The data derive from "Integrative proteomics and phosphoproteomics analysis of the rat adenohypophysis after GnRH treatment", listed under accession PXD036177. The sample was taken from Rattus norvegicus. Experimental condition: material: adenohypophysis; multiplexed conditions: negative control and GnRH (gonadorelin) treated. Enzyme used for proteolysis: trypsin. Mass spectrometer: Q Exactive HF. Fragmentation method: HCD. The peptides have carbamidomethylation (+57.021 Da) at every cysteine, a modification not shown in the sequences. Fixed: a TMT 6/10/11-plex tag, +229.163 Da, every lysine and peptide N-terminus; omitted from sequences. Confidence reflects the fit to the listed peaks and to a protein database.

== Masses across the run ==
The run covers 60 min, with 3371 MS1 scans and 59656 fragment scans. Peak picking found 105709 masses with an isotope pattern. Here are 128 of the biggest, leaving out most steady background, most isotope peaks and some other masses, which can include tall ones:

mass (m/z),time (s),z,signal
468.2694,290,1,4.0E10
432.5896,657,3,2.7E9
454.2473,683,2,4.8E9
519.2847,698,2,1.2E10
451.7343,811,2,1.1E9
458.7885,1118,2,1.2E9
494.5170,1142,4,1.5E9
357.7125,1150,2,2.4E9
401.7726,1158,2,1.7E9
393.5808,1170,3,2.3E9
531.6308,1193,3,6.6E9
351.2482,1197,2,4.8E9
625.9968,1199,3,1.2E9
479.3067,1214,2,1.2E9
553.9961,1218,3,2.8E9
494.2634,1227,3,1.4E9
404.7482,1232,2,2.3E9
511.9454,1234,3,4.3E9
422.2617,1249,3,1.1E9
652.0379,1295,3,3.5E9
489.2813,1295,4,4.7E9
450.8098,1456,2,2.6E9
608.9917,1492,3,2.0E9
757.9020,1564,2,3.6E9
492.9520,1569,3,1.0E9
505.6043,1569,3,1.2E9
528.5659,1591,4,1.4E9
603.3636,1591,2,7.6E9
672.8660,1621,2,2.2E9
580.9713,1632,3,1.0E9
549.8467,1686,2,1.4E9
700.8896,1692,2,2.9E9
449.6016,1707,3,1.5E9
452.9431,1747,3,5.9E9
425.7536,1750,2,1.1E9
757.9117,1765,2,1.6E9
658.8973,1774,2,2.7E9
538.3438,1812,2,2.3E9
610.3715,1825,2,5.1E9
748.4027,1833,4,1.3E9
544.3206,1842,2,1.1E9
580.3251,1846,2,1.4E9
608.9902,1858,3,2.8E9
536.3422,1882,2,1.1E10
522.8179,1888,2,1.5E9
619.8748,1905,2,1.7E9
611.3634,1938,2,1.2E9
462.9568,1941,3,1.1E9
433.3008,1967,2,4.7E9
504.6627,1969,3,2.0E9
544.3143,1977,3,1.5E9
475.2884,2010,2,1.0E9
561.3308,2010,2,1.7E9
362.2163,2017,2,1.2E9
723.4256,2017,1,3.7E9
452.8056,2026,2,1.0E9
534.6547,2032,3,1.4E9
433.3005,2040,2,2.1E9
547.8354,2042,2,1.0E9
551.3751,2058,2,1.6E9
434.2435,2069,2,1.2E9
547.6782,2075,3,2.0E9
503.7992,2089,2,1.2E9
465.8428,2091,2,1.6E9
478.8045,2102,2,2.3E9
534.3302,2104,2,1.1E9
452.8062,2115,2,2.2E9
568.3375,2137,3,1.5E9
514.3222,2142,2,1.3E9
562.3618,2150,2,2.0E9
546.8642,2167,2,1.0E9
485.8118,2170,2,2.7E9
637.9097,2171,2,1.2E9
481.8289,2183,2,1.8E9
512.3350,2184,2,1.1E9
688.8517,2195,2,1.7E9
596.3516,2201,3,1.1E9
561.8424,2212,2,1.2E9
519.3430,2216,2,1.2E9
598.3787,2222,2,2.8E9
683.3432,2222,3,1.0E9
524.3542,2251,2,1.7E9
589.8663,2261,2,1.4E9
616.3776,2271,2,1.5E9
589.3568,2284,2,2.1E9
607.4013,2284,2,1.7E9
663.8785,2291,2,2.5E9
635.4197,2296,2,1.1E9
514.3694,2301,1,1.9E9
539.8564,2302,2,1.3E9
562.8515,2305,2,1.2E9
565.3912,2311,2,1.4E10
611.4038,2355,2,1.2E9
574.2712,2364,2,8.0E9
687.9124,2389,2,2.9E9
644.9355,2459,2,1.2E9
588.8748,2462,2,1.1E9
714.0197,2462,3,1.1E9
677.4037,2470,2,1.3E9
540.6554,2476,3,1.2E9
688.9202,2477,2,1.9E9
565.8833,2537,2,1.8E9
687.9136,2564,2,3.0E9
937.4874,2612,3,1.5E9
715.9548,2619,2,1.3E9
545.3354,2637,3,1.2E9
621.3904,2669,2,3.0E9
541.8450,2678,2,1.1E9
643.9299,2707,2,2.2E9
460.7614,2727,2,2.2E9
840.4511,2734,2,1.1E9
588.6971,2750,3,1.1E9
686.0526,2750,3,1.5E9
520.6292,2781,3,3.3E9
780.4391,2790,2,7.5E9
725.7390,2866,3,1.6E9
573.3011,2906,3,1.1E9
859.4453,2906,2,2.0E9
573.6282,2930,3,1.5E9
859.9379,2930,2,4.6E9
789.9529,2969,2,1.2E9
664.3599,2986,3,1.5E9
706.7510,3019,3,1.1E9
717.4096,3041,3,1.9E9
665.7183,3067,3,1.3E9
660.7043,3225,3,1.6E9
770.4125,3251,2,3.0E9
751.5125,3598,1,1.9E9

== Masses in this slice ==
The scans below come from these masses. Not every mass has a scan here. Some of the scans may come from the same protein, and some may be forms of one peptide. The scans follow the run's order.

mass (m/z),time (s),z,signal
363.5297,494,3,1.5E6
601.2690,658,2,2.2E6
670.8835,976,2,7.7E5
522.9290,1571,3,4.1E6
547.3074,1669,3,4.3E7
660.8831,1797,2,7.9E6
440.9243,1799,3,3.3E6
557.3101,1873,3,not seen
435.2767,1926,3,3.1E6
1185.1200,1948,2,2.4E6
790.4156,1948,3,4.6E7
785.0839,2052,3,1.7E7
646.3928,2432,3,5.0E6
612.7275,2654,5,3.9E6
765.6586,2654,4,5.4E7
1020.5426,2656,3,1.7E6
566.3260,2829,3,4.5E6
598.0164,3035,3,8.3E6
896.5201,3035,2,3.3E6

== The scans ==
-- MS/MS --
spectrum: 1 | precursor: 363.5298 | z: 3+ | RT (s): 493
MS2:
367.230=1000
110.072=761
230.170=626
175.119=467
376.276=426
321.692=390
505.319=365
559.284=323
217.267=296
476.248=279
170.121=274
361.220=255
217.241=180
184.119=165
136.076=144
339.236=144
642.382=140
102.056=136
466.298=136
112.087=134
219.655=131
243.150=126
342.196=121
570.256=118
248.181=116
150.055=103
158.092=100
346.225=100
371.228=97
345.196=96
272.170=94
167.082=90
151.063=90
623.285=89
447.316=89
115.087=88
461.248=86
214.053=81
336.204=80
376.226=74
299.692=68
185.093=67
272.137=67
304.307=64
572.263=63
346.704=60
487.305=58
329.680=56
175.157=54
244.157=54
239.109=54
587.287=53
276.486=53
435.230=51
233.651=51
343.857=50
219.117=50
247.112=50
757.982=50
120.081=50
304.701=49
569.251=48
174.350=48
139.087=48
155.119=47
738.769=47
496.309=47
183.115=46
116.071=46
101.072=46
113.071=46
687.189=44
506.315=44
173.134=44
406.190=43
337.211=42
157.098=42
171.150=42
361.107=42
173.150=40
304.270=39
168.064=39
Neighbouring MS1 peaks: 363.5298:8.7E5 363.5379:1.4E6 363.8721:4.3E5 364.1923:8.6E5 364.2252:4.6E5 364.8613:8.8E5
Suggested sequence: HVM[Oxidation]DSVR
Posterior probability: 0.99
Source protein: Tetratricopeptide repeat protein 5 (Ttc5, Q5BK48)
Peaks accounted for: 175.119 is y1, 361.220 is y3, 476.248 is y4, 623.285 is y5, 367.230 is b1, 184.119 is b1²⁺, 466.298 is b2, 233.651 is b2²⁺, 158.092 is y1-NH3, 559.284 is y5-CH4SO, 339.236 is a1, 342.196 is precursor-CH4SO³⁺, 110.072 is Imm-H, 112.087 is Imm-R-NH3, 230.170 is whole tag

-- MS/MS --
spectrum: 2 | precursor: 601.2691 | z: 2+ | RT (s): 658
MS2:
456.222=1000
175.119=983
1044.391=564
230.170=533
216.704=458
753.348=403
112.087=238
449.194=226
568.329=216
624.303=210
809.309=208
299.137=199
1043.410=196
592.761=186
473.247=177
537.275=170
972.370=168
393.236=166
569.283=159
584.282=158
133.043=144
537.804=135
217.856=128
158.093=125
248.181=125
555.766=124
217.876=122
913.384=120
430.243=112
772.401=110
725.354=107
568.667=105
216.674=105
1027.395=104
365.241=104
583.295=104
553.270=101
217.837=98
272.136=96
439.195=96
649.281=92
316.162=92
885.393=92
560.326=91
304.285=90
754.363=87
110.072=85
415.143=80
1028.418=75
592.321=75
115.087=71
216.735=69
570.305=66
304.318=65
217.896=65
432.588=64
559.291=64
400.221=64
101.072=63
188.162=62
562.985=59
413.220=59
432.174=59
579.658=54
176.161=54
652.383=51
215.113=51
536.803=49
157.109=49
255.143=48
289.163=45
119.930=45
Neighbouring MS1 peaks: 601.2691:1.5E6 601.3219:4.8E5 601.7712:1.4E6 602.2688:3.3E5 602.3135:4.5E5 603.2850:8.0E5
Suggested sequence: YCAECNR
Posterior probability: 0.99
Source protein: DnaJ homolog subfamily C member 14 (Dnajc14, Q5XIX0)
Peaks accounted for: 175.119 is y1, 289.163 is y2, 449.194 is y3, 649.281 is y5, 809.309 is y6, 393.236 is b1, 553.270 is b2, 624.303 is b3, 753.348 is b4, 913.384 is b5, 157.109 is y1-H2O, 158.093 is y1-NH3, 272.136 is y2-NH3, 432.174 is y3-NH3, 365.241 is a1, 725.354 is a4, 592.761 is precursor-NH3²⁺, 112.087 is Imm-R-NH3, 133.043 is Imm-C(cam), 230.170 is whole tag

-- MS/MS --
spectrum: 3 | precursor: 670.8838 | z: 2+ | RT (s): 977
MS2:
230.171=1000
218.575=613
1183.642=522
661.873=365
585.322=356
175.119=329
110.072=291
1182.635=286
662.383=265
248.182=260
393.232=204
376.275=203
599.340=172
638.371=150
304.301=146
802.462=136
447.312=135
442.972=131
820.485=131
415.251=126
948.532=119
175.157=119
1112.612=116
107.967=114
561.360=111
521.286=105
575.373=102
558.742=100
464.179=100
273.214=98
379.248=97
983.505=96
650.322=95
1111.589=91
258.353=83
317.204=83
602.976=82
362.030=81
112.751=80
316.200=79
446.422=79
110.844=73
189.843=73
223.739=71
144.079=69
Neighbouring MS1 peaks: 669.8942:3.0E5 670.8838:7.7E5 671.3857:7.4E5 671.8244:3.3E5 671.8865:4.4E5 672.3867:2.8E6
Suggested sequence: YQSATGQK
Posterior probability: 0.90
Source protein: Tetratricopeptide repeat protein 5 (Ttc5, Q5BK48)
Peaks accounted for: 376.275 is y1, 561.360 is y3, 820.485 is y6, 948.532 is y7, 393.232 is b1, 521.286 is b2, 802.462 is y6-H2O, 661.873 is precursor-H2O²⁺, 230.171 is whole tag

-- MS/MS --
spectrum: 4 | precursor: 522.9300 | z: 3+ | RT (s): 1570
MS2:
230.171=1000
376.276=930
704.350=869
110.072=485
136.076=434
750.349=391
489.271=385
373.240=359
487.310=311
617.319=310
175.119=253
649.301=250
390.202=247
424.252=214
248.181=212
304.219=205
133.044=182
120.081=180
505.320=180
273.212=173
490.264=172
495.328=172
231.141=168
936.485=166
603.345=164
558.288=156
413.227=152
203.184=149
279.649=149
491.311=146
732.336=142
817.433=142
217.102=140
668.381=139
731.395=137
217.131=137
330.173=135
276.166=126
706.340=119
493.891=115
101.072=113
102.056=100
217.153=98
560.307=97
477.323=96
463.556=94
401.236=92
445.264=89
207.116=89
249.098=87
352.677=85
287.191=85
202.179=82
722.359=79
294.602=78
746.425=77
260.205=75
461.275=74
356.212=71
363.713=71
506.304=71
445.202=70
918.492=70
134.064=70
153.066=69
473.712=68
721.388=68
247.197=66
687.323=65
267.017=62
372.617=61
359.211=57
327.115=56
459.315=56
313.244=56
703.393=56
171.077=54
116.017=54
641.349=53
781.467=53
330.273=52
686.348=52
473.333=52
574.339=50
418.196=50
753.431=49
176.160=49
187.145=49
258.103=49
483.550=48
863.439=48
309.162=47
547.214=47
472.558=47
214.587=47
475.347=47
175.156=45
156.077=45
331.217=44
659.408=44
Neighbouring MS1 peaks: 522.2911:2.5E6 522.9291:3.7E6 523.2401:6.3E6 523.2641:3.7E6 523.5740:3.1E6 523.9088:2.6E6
Suggested sequence: CVCTLSGFHTR
Posterior probability: 0.99
Source protein: Probable cytosolic iron-sulfur protein assembly protein CIAO1 (Ciao1, Q5M7T1)
Peaks accounted for: 175.119 is y1, 276.166 is y2, 413.227 is y3, 207.116 is y3²⁺, 617.319 is y5, 309.162 is y5²⁺, 704.350 is y6, 352.677 is y6²⁺, 817.433 is y7, 390.202 is b1, 489.271 is b2, 649.301 is b3, 750.349 is b4, 863.439 is b5, 687.323 is y6-NH3, 732.336 is b4-H2O, 461.275 is a2, 722.359 is a4, 110.072 is Imm-H, 120.081 is Imm-F, 133.044 is Imm-C(cam), 230.171 is whole tag

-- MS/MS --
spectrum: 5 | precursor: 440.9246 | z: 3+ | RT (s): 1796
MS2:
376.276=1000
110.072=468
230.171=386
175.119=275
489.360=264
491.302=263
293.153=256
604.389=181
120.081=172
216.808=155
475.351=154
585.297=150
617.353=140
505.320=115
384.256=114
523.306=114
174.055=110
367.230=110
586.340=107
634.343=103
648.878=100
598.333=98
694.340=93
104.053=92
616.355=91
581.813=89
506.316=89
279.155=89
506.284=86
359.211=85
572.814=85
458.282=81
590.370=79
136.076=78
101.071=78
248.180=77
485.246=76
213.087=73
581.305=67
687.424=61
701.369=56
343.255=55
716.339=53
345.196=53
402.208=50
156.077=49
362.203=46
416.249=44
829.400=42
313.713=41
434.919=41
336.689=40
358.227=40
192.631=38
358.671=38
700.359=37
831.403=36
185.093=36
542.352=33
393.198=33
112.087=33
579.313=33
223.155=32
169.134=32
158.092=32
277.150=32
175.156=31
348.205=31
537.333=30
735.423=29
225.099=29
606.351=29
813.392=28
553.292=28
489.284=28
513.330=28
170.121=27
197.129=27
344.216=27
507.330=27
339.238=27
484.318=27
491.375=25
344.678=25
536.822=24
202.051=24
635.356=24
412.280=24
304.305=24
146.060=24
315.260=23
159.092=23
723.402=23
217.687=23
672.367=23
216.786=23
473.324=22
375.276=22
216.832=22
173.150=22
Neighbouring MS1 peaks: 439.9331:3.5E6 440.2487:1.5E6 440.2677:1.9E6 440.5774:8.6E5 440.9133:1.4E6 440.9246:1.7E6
Suggested sequence: EFQPDVK
Posterior probability: 0.98
Source protein: E3 ubiquitin-protein ligase TTC3 (Ttc3, D3ZSP7)
Peaks accounted for: 376.276 is y1, 475.351 is y2, 590.370 is y3, 687.424 is y4, 344.216 is y4²⁺, 359.211 is b1, 506.284 is b2, 634.343 is b3, 829.400 is b5-NH3, 606.351 is a3, 434.919 is precursor-H2O³⁺, 101.071 is Imm-Q, 120.081 is Imm-F, 230.171 is whole tag

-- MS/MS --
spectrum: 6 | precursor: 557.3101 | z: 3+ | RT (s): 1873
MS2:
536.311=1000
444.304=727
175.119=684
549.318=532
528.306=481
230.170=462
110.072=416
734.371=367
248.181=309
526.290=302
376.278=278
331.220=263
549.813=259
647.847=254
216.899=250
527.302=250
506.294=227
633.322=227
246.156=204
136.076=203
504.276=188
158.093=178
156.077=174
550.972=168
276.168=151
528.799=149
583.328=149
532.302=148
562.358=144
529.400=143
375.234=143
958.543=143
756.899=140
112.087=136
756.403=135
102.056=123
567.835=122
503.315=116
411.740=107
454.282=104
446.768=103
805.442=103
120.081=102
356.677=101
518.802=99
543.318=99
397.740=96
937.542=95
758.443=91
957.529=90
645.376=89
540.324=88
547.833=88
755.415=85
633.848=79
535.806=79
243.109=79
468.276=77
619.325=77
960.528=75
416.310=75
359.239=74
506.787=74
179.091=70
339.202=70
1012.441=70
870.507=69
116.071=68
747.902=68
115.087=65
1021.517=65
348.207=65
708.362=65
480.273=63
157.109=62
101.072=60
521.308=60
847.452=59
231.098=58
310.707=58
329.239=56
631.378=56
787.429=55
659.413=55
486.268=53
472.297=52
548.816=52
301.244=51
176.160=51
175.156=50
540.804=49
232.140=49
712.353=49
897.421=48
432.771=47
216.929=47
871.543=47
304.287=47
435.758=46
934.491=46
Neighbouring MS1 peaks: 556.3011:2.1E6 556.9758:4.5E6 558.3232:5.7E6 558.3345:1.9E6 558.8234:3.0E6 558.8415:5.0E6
Suggested sequence: RYVSSLTEEISR as its M+1 isotope
Posterior probability: 0.99
Source protein: Protein ERGIC-53 (Lman1, Q62902)
Peaks accounted for: 175.119 is y1, 375.234 is y3, 504.276 is y4, 633.322 is y5, 734.371 is y6, 847.452 is y7, 934.491 is y8, 1021.517 is y9, 411.740 is b5²⁺, 468.276 is b6²⁺, 518.802 is b7²⁺, 583.328 is b8²⁺, 647.847 is b9²⁺, 747.902 is b11²⁺, 157.109 is y1-H2O, 158.093 is y1-NH3, 486.268 is y4-H2O, 532.302 is b2-NH3, 631.378 is b3-NH3, 805.442 is b5-NH3, 550.972 is precursor-H2O³⁺, 102.056 is Imm-E, 112.087 is Imm-R-NH3, 136.076 is Imm-Y, 230.170 is whole tag

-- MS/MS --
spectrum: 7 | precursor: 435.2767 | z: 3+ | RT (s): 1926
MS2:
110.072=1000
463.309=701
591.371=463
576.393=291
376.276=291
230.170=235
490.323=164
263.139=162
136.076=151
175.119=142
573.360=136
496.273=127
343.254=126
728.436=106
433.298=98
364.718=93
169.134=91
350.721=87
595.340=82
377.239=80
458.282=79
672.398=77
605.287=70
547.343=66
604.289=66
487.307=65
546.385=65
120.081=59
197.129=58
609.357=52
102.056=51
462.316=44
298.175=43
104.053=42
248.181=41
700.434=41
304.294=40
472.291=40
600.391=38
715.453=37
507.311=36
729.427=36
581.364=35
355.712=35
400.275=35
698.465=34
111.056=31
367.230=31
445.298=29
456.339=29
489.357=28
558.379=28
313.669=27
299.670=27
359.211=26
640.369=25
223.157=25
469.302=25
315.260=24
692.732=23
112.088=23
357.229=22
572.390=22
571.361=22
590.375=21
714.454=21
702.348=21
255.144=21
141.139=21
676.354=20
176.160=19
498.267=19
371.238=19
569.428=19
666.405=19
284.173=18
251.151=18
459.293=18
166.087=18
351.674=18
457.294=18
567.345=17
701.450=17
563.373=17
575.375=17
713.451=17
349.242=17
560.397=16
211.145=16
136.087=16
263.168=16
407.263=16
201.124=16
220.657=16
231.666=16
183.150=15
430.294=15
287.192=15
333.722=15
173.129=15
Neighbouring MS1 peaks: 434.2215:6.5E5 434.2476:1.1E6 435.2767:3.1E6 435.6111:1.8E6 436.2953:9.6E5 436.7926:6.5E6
Suggested sequence: FITHISK
Posterior probability: 0.99
Source protein: Mediator of RNA polymerase II transcription subunit 23 (Med23, Q5EB59)
Peaks accounted for: 376.276 is y1, 463.309 is y2, 576.393 is y3, 713.451 is y4, 357.229 is y4²⁺, 377.239 is b1, 490.323 is b2, 591.371 is b3, 728.436 is b4, 364.718 is b4²⁺, 445.298 is y2-H2O, 558.379 is y3-H2O, 573.360 is b3-H2O, 355.712 is b4-H2O²⁺, 349.242 is a1, 563.373 is a3, 700.434 is a4, 173.129 is internal-IS-CO, 201.124 is internal-IS, 223.157 is internal-HI-CO, 251.151 is internal-HI, 110.072 is Imm-H, 120.081 is Imm-F, 230.170 is whole tag

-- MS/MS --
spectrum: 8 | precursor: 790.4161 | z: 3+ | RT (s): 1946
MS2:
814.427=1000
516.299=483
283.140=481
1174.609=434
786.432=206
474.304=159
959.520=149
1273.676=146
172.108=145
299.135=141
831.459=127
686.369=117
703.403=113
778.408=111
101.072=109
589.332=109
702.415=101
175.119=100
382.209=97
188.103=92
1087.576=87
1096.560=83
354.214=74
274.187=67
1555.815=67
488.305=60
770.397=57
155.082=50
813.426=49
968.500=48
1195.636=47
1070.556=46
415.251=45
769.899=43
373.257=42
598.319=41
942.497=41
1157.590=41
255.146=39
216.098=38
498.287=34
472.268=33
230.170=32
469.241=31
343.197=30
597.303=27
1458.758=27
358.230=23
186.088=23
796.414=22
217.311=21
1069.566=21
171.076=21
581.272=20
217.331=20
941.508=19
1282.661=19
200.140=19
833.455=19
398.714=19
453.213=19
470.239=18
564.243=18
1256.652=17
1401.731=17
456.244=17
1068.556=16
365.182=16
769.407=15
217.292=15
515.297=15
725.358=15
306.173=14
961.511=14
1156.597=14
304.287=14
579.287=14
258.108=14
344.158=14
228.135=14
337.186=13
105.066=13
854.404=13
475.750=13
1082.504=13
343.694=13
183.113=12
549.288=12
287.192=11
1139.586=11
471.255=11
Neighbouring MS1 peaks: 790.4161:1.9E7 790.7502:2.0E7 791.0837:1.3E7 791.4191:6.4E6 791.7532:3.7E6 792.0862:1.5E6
Suggested sequence: GAGTP[Oxidation]GQPGQVSQQELDTVVR
Posterior probability: 0.75
Alternatives: anything else, probability 0.25
Source protein: Protein ERGIC-53 (Lman1, Q62902), if the peptide is right
Peaks accounted for: 175.119 is y1, 274.187 is y2, 373.257 is y3, 474.304 is y4, 589.332 is y5, 702.415 is y6, 831.459 is y7, 959.520 is y8, 1087.576 is y9, 1174.609 is y10, 1273.676 is y11, 1401.731 is y12, 1458.758 is y13, 1555.815 is y14, 778.408 is y14²⁺, 287.192 is b1, 358.230 is b2, 415.251 is b3, 516.299 is b4, 686.369 is b6, 814.427 is b7, 968.500 is b9, 1096.560 is b10, 1195.636 is b11, 1282.661 is b12, 343.197 is y6-NH3²⁺, 941.508 is y8-H2O, 942.497 is y8-NH3, 471.255 is y8-H2O²⁺, 1069.566 is y9-H2O, 1070.556 is y9-NH3, 1156.597 is y10-H2O, 1157.590 is y10-NH3, 1256.652 is y11-NH3, 769.407 is y14-H2O²⁺, 769.899 is y14-NH3²⁺, 498.287 is b4-H2O, 796.414 is b7-H2O, 488.305 is a4, 786.432 is a7, 155.082 is internal-PG, 171.076 is internal-P[Oxidation]G, 186.088 is internal-GQ, 188.103 is internal-SQ-CO, 200.140 is internal-QV-CO, 216.098 is internal-SQ, 228.135 is internal-QV, 258.108 is internal-QE, 283.140 is internal-GQP, 299.135 is internal-P[Oxidation]GQ, 344.158 is internal-SQQ, 382.209 is internal-PGQV, 453.213 is internal-P[Oxidation]GQPG, 469.241 is internal-PGQVS, 581.272 is internal-P[Oxidation]GQPGQ, 597.303 is internal-PGQVSQ, 101.072 is Imm-Q, 230.170 is whole tag, 770.397 is y14-NH3²⁺ 13C

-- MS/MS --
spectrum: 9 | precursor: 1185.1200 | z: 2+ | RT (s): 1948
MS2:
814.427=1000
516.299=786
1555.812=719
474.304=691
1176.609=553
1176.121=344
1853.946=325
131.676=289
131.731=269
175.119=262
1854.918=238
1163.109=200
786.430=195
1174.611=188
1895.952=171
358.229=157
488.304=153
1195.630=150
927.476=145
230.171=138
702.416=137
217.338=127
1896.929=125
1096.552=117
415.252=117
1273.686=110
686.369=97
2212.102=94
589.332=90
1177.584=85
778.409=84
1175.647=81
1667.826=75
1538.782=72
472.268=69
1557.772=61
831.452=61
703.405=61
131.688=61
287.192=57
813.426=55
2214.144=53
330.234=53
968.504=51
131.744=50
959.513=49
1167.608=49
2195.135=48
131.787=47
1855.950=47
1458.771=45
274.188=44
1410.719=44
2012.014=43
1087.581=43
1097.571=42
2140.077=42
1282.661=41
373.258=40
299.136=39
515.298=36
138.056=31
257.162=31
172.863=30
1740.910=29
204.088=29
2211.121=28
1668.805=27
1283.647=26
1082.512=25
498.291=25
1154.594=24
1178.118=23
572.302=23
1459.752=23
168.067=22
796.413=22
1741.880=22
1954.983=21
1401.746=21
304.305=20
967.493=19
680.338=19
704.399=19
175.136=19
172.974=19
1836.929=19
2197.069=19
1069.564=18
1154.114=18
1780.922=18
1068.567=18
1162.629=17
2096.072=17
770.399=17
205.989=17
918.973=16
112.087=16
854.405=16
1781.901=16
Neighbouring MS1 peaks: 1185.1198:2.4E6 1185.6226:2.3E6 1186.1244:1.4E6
Suggested sequence: GAGTP[Oxidation]GQPGQVSQQELDTVVR
Posterior probability: 0.90
Source protein: Protein ERGIC-53 (Lman1, Q62902)
Peaks accounted for: 175.119 is y1, 274.188 is y2, 373.258 is y3, 474.304 is y4, 589.332 is y5, 702.416 is y6, 831.452 is y7, 959.513 is y8, 1087.581 is y9, 1174.611 is y10, 1273.686 is y11, 1401.746 is y12, 1458.771 is y13, 1555.812 is y14, 778.409 is y14²⁺, 1740.910 is y16, 1853.946 is y17, 927.476 is y17²⁺, 1954.983 is y18, 2012.014 is y19, 287.192 is b1, 358.229 is b2, 415.252 is b3, 516.299 is b4, 686.369 is b6, 814.427 is b7, 968.504 is b9, 1096.552 is b10, 1195.630 is b11, 1282.661 is b12, 1410.719 is b13, 1538.782 is b14, 1667.826 is b15, 1780.922 is b16, 1895.952 is b17, 2096.072 is b19, 2195.135 is b20, 257.162 is y2-NH3, 572.302 is y5-NH3, 1069.564 is y9-H2O, 1836.929 is y17-NH3, 498.291 is b4-H2O, 796.413 is b7-H2O, 330.234 is a2, 488.304 is a4, 786.430 is a7, 1068.567 is a10, 1176.121 is precursor-H2O²⁺, 1176.609 is precursor-NH3²⁺, 299.136 is internal-P[Oxidation]GQ, 112.087 is Imm-R-NH3, 230.171 is whole tag

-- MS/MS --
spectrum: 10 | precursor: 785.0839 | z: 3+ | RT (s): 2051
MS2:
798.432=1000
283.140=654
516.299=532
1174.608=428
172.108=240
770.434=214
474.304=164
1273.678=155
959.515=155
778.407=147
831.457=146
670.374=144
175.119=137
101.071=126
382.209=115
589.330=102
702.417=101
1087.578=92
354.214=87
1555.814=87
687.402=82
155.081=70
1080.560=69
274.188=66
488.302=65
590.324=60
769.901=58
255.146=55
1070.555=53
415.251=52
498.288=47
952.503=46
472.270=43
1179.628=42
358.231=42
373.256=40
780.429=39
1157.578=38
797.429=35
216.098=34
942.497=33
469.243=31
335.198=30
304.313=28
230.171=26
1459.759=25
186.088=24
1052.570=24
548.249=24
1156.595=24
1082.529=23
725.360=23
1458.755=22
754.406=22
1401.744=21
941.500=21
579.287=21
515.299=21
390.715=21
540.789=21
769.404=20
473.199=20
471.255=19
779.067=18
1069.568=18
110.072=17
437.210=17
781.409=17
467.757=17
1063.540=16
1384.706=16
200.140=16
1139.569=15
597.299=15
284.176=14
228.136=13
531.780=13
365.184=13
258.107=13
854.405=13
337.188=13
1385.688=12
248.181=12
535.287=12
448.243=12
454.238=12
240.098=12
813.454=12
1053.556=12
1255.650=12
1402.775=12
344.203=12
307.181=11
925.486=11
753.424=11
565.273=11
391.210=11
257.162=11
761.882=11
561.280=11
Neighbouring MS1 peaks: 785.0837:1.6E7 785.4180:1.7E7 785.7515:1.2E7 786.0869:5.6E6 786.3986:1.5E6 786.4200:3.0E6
Compared with scan 9, this peptide measures about 16.00 Da lighter. Recurring here: scan 9's y8, y9, y10, y11, y12, y13, y14 and y14²⁺. Moved by the same mass: scan 9's b6 to 670.374, b7 to 798.432, b9 to 952.503, b10 to 1080.560, b11 to 1179.628.
Suggested sequence: GAGTPGQPGQVSQQELDTVVR
Posterior probability: 0.99
Source protein: Protein ERGIC-53 (Lman1, Q62902)
Peaks accounted for: 175.119 is y1, 274.188 is y2, 373.256 is y3, 474.304 is y4, 589.330 is y5, 702.417 is y6, 831.457 is y7, 959.515 is y8, 1087.578 is y9, 1174.608 is y10, 1273.678 is y11, 1401.744 is y12, 1458.755 is y13, 1555.814 is y14, 778.407 is y14²⁺, 358.231 is b2, 415.251 is b3, 516.299 is b4, 670.374 is b6, 798.432 is b7, 952.503 is b9, 1080.560 is b10, 1179.628 is b11, 257.162 is y2-NH3, 813.454 is y7-H2O, 941.500 is y8-H2O, 942.497 is y8-NH3, 471.255 is y8-H2O²⁺, 1069.568 is y9-H2O, 1070.555 is y9-NH3, 535.287 is y9-H2O²⁺, 1156.595 is y10-H2O, 1157.578 is y10-NH3, 579.287 is y10-NH3²⁺, 1384.706 is y12-NH3, 769.404 is y14-H2O²⁺, 769.901 is y14-NH3²⁺, 498.288 is b4-H2O, 780.429 is b7-H2O, 781.409 is b7-NH3, 1063.540 is b10-NH3, 488.302 is a4, 770.434 is a7, 1052.570 is a10, 155.081 is internal-PG, 186.088 is internal-GQ, 200.140 is internal-QV-CO, 216.098 is internal-SQ, 228.136 is internal-QV, 240.098 is internal-QE-H2O, 258.107 is internal-QE, 283.140 is internal-PGQ, 382.209 is internal-PGQV, 469.243 is internal-PGQVS, 473.199 is internal-SQQE, 565.273 is internal-PGQPGQ, 597.299 is internal-PGQVSQ, 101.071 is Imm-Q, 230.171 is whole tag, 1459.759 is y13 13C

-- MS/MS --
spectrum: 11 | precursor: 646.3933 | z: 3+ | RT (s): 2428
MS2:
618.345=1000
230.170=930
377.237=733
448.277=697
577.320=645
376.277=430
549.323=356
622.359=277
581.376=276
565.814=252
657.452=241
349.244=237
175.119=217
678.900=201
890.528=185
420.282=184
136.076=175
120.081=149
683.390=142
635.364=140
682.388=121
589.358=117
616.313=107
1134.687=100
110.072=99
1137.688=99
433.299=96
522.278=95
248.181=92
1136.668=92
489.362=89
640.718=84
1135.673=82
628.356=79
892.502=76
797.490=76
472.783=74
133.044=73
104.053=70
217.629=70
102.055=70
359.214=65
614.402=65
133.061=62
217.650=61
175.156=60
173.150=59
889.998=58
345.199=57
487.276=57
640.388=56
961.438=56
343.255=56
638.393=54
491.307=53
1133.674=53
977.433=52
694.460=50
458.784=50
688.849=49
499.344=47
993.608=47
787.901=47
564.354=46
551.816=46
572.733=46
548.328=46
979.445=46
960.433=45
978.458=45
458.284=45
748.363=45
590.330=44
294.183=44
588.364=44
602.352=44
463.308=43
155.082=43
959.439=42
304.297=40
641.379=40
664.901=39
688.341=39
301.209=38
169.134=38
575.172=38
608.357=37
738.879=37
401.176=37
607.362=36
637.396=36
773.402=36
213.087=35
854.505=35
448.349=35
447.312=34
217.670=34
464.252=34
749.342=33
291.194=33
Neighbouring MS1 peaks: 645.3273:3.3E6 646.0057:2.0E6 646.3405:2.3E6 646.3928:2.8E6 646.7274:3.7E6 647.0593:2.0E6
Suggested sequence: DKNQGELIPPVLR
Posterior probability: 0.90
Source protein: Rho GTPase activating protein 8 (Arhgap8, A0ABK0LK11)
Peaks accounted for: 175.119 is y1, 581.376 is y5, 291.194 is y5²⁺, 694.460 is y6, 993.608 is y9, 345.199 is b1, 472.783 is b4²⁺, 565.814 is b6²⁺, 622.359 is b7²⁺, 678.900 is b8²⁺, 564.354 is y5-NH3, 640.388 is precursor-H2O³⁺, 640.718 is precursor-NH3³⁺, 102.055 is Imm-E, 230.170 is whole tag

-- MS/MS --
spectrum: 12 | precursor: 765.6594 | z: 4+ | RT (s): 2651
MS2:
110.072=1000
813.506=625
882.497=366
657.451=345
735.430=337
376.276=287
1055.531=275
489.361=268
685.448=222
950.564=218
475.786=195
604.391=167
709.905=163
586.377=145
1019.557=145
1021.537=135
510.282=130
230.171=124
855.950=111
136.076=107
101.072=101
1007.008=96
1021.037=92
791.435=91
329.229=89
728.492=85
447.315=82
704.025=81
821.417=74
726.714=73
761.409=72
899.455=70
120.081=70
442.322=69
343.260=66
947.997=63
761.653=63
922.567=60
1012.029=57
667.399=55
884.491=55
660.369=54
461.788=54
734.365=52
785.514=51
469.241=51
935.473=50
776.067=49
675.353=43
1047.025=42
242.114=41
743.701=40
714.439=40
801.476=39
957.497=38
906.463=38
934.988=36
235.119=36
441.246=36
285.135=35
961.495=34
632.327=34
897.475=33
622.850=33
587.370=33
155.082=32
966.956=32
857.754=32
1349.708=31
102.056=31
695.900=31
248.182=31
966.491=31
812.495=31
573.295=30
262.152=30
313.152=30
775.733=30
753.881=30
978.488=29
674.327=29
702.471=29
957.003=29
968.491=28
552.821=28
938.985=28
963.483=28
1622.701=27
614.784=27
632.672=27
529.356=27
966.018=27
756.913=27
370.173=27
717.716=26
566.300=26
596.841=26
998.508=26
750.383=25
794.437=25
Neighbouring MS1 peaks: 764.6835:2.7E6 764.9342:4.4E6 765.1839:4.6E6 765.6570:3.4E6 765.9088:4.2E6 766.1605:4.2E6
Suggested sequence: LVSGVQHPGSAGVYETTQHFMDIK
Posterior probability: 0.99
Source protein: Protein ERGIC-53 (Lman1, Q62902)
Peaks accounted for: 376.276 is y1, 489.361 is y2, 604.391 is y3, 735.430 is y4, 882.497 is y5, 1019.557 is y6, 510.282 is y6²⁺, 1349.708 is y9, 675.353 is y9²⁺, 821.417 is y11²⁺, 899.455 is y13²⁺, 934.988 is y14²⁺, 978.488 is y15²⁺, 1007.008 is y16²⁺, 1055.531 is y17²⁺, 704.025 is y17³⁺, 343.260 is b1, 442.322 is b2, 529.356 is b3, 586.377 is b4, 685.448 is b5, 813.506 is b6, 950.564 is b7, 475.786 is b7²⁺, 552.821 is b9²⁺, 660.369 is b12²⁺, 709.905 is b13²⁺, 791.435 is b14²⁺, 855.950 is b15²⁺, 957.003 is b17²⁺, 1021.037 is b18²⁺, 726.714 is b19³⁺, 775.733 is b20³⁺, 857.754 is b22³⁺, 587.370 is y3-NH3, 1047.025 is y17-NH3²⁺, 622.850 is b11-H2O²⁺, 897.475 is b16-H2O²⁺, 947.997 is b17-H2O²⁺, 1012.029 is b18-H2O²⁺, 657.451 is a5, 785.514 is a6, 922.567 is a7, 761.409 is precursor-NH3⁴⁺, 155.082 is internal-PG, 235.119 is internal-HP, 242.114 is internal-PGS, 285.135 is internal-HF, 313.152 is internal-PGSA, 370.173 is internal-PGSAG, 469.241 is internal-PGSAGV, 101.072 is Imm-Q, 102.056 is Imm-E, 110.072 is Imm-H, 120.081 is Imm-F, 136.076 is Imm-Y, 230.171 is whole tag, 761.653 is precursor-NH3⁴⁺ 13C, 776.067 is b20³⁺ 13C, 957.497 is b17²⁺ 13C, 1021.537 is b18²⁺ 13C

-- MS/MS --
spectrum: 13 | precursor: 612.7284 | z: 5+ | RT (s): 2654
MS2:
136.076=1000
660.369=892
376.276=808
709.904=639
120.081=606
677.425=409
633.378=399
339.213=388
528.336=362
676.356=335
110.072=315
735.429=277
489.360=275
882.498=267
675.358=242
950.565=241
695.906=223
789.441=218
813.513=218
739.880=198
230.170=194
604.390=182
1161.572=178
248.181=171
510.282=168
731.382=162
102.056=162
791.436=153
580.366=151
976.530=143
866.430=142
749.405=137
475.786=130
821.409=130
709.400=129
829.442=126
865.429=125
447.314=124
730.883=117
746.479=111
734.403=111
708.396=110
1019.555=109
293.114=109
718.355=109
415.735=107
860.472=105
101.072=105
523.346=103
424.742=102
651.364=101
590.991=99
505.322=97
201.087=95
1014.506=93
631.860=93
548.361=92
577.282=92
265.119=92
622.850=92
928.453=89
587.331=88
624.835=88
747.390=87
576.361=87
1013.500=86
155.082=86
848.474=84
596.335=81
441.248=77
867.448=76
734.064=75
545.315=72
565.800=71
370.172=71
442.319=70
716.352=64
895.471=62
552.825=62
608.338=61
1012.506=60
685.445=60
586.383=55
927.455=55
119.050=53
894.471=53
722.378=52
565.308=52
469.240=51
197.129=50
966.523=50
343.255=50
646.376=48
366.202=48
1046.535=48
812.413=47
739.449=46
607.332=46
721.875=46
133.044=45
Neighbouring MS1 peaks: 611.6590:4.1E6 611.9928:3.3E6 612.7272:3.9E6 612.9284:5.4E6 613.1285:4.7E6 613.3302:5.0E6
Same neutral mass as scan 12, at another charge and at about the same time. Recurring here: scan 12's y2, y3, y4, y5, y6, y6²⁺, y9²⁺ and y11²⁺.
Suggested sequence: LVSGVQHPGSAGVYETTQHFMDIK
Posterior probability: 0.99
Source protein: Protein ERGIC-53 (Lman1, Q62902)
Peaks accounted for: 376.276 is y1, 489.360 is y2, 604.390 is y3, 735.429 is y4, 882.498 is y5, 1019.555 is y6, 510.282 is y6²⁺, 624.835 is y8²⁺, 675.358 is y9²⁺, 739.880 is y10²⁺, 821.409 is y11²⁺, 343.255 is b1, 442.319 is b2, 586.383 is b4, 685.445 is b5, 813.513 is b6, 950.565 is b7, 475.786 is b7²⁺, 552.825 is b9²⁺, 596.335 is b10²⁺, 631.860 is b11²⁺, 660.369 is b12²⁺, 709.904 is b13²⁺, 791.436 is b14²⁺, 565.308 is y7-H2O²⁺, 565.800 is y7-NH3²⁺, 730.883 is y10-H2O²⁺, 812.413 is y11-H2O²⁺, 587.331 is b10-H2O²⁺, 622.850 is b11-H2O²⁺, 651.364 is b12-H2O²⁺, 155.082 is internal-PG, 265.119 is internal-YE-CO, 293.114 is internal-YE, 370.172 is internal-PGSAG, 469.240 is internal-PGSAGV, 101.072 is Imm-Q, 102.056 is Imm-E, 110.072 is Imm-H, 120.081 is Imm-F, 136.076 is Imm-Y, 230.170 is whole tag, 731.382 is y10-H2O²⁺ 13C

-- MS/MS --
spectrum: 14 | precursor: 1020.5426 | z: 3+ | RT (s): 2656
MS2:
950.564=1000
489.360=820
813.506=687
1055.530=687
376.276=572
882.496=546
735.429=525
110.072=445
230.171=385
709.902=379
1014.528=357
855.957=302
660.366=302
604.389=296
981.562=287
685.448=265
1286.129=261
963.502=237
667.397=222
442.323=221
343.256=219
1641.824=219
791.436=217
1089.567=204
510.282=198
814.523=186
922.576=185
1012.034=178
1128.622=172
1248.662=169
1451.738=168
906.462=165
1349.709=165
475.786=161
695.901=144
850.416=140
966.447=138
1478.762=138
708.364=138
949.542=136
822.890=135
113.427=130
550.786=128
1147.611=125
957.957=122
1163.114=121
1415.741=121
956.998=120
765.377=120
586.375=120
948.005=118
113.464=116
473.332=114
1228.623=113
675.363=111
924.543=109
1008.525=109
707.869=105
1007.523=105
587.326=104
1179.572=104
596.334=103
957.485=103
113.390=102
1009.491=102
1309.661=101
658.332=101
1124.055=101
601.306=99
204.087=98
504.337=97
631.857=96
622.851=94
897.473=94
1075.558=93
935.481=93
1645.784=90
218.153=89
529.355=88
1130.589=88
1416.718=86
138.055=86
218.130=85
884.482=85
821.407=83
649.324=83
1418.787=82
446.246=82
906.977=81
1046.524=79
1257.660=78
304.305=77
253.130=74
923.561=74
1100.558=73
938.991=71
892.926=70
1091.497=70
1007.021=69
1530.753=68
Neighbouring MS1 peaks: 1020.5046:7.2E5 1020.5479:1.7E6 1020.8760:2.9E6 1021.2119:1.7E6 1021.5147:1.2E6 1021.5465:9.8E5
The same neutral mass as scan 13, in a different charge state and at about the same time. The peaks in common include that scan's y1, y2, y3, y4, y5, y6²⁺, y9²⁺ and y11²⁺.
Suggested sequence: LVSGVQHPGSAGVYETTQHFMDIK
Posterior probability: 0.99
Source protein: Protein ERGIC-53 (Lman1, Q62902)
Peaks accounted for: 376.276 is y1, 489.360 is y2, 604.389 is y3, 735.429 is y4, 882.496 is y5, 510.282 is y6²⁺, 1147.611 is y7, 1248.662 is y8, 1349.709 is y9, 675.363 is y9²⁺, 1478.762 is y10, 1641.824 is y11, 821.407 is y11²⁺, 1055.530 is y17²⁺, 1124.055 is y18²⁺, 1309.661 is y22²⁺, 906.462 is y23³⁺, 343.256 is b1, 442.323 is b2, 529.355 is b3, 586.375 is b4, 685.448 is b5, 813.506 is b6, 950.564 is b7, 475.786 is b7²⁺, 596.334 is b10²⁺, 631.857 is b11²⁺, 660.366 is b12²⁺, 1418.787 is b13, 709.902 is b13²⁺, 791.436 is b14²⁺, 855.957 is b15²⁺, 956.998 is b17²⁺, 1089.567 is b19²⁺, 1163.114 is b20²⁺, 1228.623 is b21²⁺, 1286.129 is b22²⁺, 1130.589 is y7-NH3, 1046.524 is y17-H2O²⁺, 1179.572 is y19-NH3²⁺, 587.326 is b10-H2O²⁺, 622.851 is b11-H2O²⁺, 897.473 is b16-H2O²⁺, 948.005 is b17-H2O²⁺, 1012.034 is b18-H2O²⁺, 1014.528 is precursor-H2O³⁺, 110.072 is Imm-H, 230.171 is whole tag

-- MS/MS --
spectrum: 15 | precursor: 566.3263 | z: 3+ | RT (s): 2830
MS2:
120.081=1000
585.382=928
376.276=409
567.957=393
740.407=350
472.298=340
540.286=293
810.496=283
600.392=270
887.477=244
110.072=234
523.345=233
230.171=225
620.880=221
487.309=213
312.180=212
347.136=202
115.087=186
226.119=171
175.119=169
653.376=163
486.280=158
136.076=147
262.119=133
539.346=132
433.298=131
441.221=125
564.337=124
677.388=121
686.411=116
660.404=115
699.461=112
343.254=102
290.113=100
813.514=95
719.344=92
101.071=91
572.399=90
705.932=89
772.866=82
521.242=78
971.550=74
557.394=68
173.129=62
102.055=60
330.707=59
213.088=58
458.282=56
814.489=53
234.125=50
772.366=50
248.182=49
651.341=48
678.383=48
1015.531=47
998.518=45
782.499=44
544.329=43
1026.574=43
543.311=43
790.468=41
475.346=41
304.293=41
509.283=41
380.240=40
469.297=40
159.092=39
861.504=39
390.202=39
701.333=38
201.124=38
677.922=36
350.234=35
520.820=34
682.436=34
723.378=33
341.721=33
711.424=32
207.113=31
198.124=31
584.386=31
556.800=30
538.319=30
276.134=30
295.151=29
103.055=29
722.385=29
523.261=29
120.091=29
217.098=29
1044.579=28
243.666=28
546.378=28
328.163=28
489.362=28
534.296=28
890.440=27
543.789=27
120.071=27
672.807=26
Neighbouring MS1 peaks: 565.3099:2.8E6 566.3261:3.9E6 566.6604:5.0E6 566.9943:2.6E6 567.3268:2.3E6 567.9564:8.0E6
Suggested sequence: IELPQFSIVEHR
Posterior probability: 0.99
Source protein: Gamma-aminobutyric acid receptor subunit beta-3 (Gabrb3, P63079)
Peaks accounted for: 175.119 is y1, 312.180 is y2, 441.221 is y3, 540.286 is y4, 653.376 is y5, 740.407 is y6, 887.477 is y7, 1015.531 is y8, 556.800 is y9²⁺, 343.254 is b1, 472.298 is b2, 585.382 is b3, 682.436 is b4, 810.496 is b5, 295.151 is y2-NH3, 523.261 is y4-NH3, 723.378 is y6-NH3, 998.518 is y8-NH3, 1026.574 is b7-H2O, 557.394 is a3, 782.499 is a5, 173.129 is internal-SI-CO, 198.124 is internal-PQ-CO, 201.124 is internal-SI, 226.119 is internal-PQ, 276.134 is internal-QF, 101.071 is Imm-Q, 102.055 is Imm-E, 110.072 is Imm-H, 120.081 is Imm-F, 230.171 is whole tag

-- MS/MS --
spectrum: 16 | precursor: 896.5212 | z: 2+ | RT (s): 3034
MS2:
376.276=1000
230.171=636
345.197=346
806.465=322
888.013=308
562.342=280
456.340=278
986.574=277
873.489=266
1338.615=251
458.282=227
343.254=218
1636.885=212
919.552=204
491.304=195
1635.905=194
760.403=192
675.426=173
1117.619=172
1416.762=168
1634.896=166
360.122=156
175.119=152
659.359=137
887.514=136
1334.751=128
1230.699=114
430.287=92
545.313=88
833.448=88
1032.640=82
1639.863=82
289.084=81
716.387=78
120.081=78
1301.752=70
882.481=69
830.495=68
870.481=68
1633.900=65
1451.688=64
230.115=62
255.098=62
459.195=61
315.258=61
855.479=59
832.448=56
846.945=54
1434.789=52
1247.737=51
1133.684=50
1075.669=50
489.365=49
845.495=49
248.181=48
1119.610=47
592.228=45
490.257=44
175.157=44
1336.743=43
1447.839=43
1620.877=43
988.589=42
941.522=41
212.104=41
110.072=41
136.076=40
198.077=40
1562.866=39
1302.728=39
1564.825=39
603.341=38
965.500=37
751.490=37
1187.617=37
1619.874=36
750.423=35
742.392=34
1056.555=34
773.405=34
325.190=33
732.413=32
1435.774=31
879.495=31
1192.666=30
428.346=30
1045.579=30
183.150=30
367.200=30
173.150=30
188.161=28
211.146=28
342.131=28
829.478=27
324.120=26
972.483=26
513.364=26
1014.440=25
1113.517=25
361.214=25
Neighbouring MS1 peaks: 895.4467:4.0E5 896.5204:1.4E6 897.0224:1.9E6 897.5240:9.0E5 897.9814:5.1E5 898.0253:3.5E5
Suggested sequence: DISNTLIMLADK
Posterior probability: 0.99
Source protein: Metastasis associated 1 family, member 3 (Mta3, A0A0G2JTK6)
Peaks accounted for: 376.276 is y1, 491.304 is y2, 562.342 is y3, 675.426 is y4, 806.465 is y5, 919.552 is y6, 1032.640 is y7, 1133.684 is y8, 1247.737 is y9, 1334.751 is y10, 1447.839 is y11, 345.197 is b1, 458.282 is b2, 545.313 is b3, 659.359 is b4, 760.403 is b5, 873.489 is b6, 986.574 is b7, 1117.619 is b8, 1230.699 is b9, 1416.762 is b11, 742.392 is b5-H2O, 855.479 is b6-H2O, 430.287 is a2, 732.413 is a5, 845.495 is a6, 887.514 is precursor-H2O²⁺, 888.013 is precursor-NH3²⁺, 230.171 is whole tag

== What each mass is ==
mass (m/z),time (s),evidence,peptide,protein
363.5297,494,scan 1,HVM[Oxidation]DSVR,Ttc5
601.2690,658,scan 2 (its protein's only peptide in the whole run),YCAECNR,Dnajc14 (rests on one peptide)
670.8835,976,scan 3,YQSATGQK,Ttc5
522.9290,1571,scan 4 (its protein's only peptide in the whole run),CVCTLSGFHTR,Ciao1 (rests on one peptide)
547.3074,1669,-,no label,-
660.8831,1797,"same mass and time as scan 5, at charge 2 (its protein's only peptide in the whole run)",EFQPDVK,Ttc3 (rests on one peptide)
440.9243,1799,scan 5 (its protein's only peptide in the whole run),EFQPDVK,Ttc3 (rests on one peptide)
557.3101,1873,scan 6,RYVSSLTEEISR as its M+1 isotope,Lman1
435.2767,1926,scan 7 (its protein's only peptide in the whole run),FITHISK,Med23 (rests on one peptide)
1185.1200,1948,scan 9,GAGTP[Oxidation]GQPGQVSQQELDTVVR,Lman1
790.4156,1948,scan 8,GAGTP[Oxidation]GQPGQVSQQELDTVVR (uncertain),"Lman1, if the peptide is right"
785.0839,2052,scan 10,GAGTPGQPGQVSQQELDTVVR,Lman1
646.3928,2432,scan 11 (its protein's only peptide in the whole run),DKNQGELIPPVLR,Arhgap8 (rests on one peptide)
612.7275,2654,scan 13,LVSGVQHPGSAGVYETTQHFMDIK,Lman1
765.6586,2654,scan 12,LVSGVQHPGSAGVYETTQHFMDIK,Lman1
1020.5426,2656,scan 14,LVSGVQHPGSAGVYETTQHFMDIK,Lman1
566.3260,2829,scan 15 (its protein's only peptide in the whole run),IELPQFSIVEHR,Gabrb3 (rests on one peptide)
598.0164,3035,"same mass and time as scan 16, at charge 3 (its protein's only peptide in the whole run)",DISNTLIMLADK,Mta3 (rests on one peptide)
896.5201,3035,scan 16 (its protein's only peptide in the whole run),DISNTLIMLADK,Mta3 (rests on one peptide)

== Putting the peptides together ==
- Scans 1 and 3: 2 peptides of Tetratricopeptide repeat protein 5 (Ttc5, Q5BK48). These scans cover residues 160-166 and 309-316 of its 440 residues.
- Scans 6, 9, 10, 12, 13 and 14: 3 peptides of Protein ERGIC-53 (Lman1, Q62902). These scans cover residues 369-380, 382-402 and 424-447 of its 517 residues. Scan 8 may belong here too.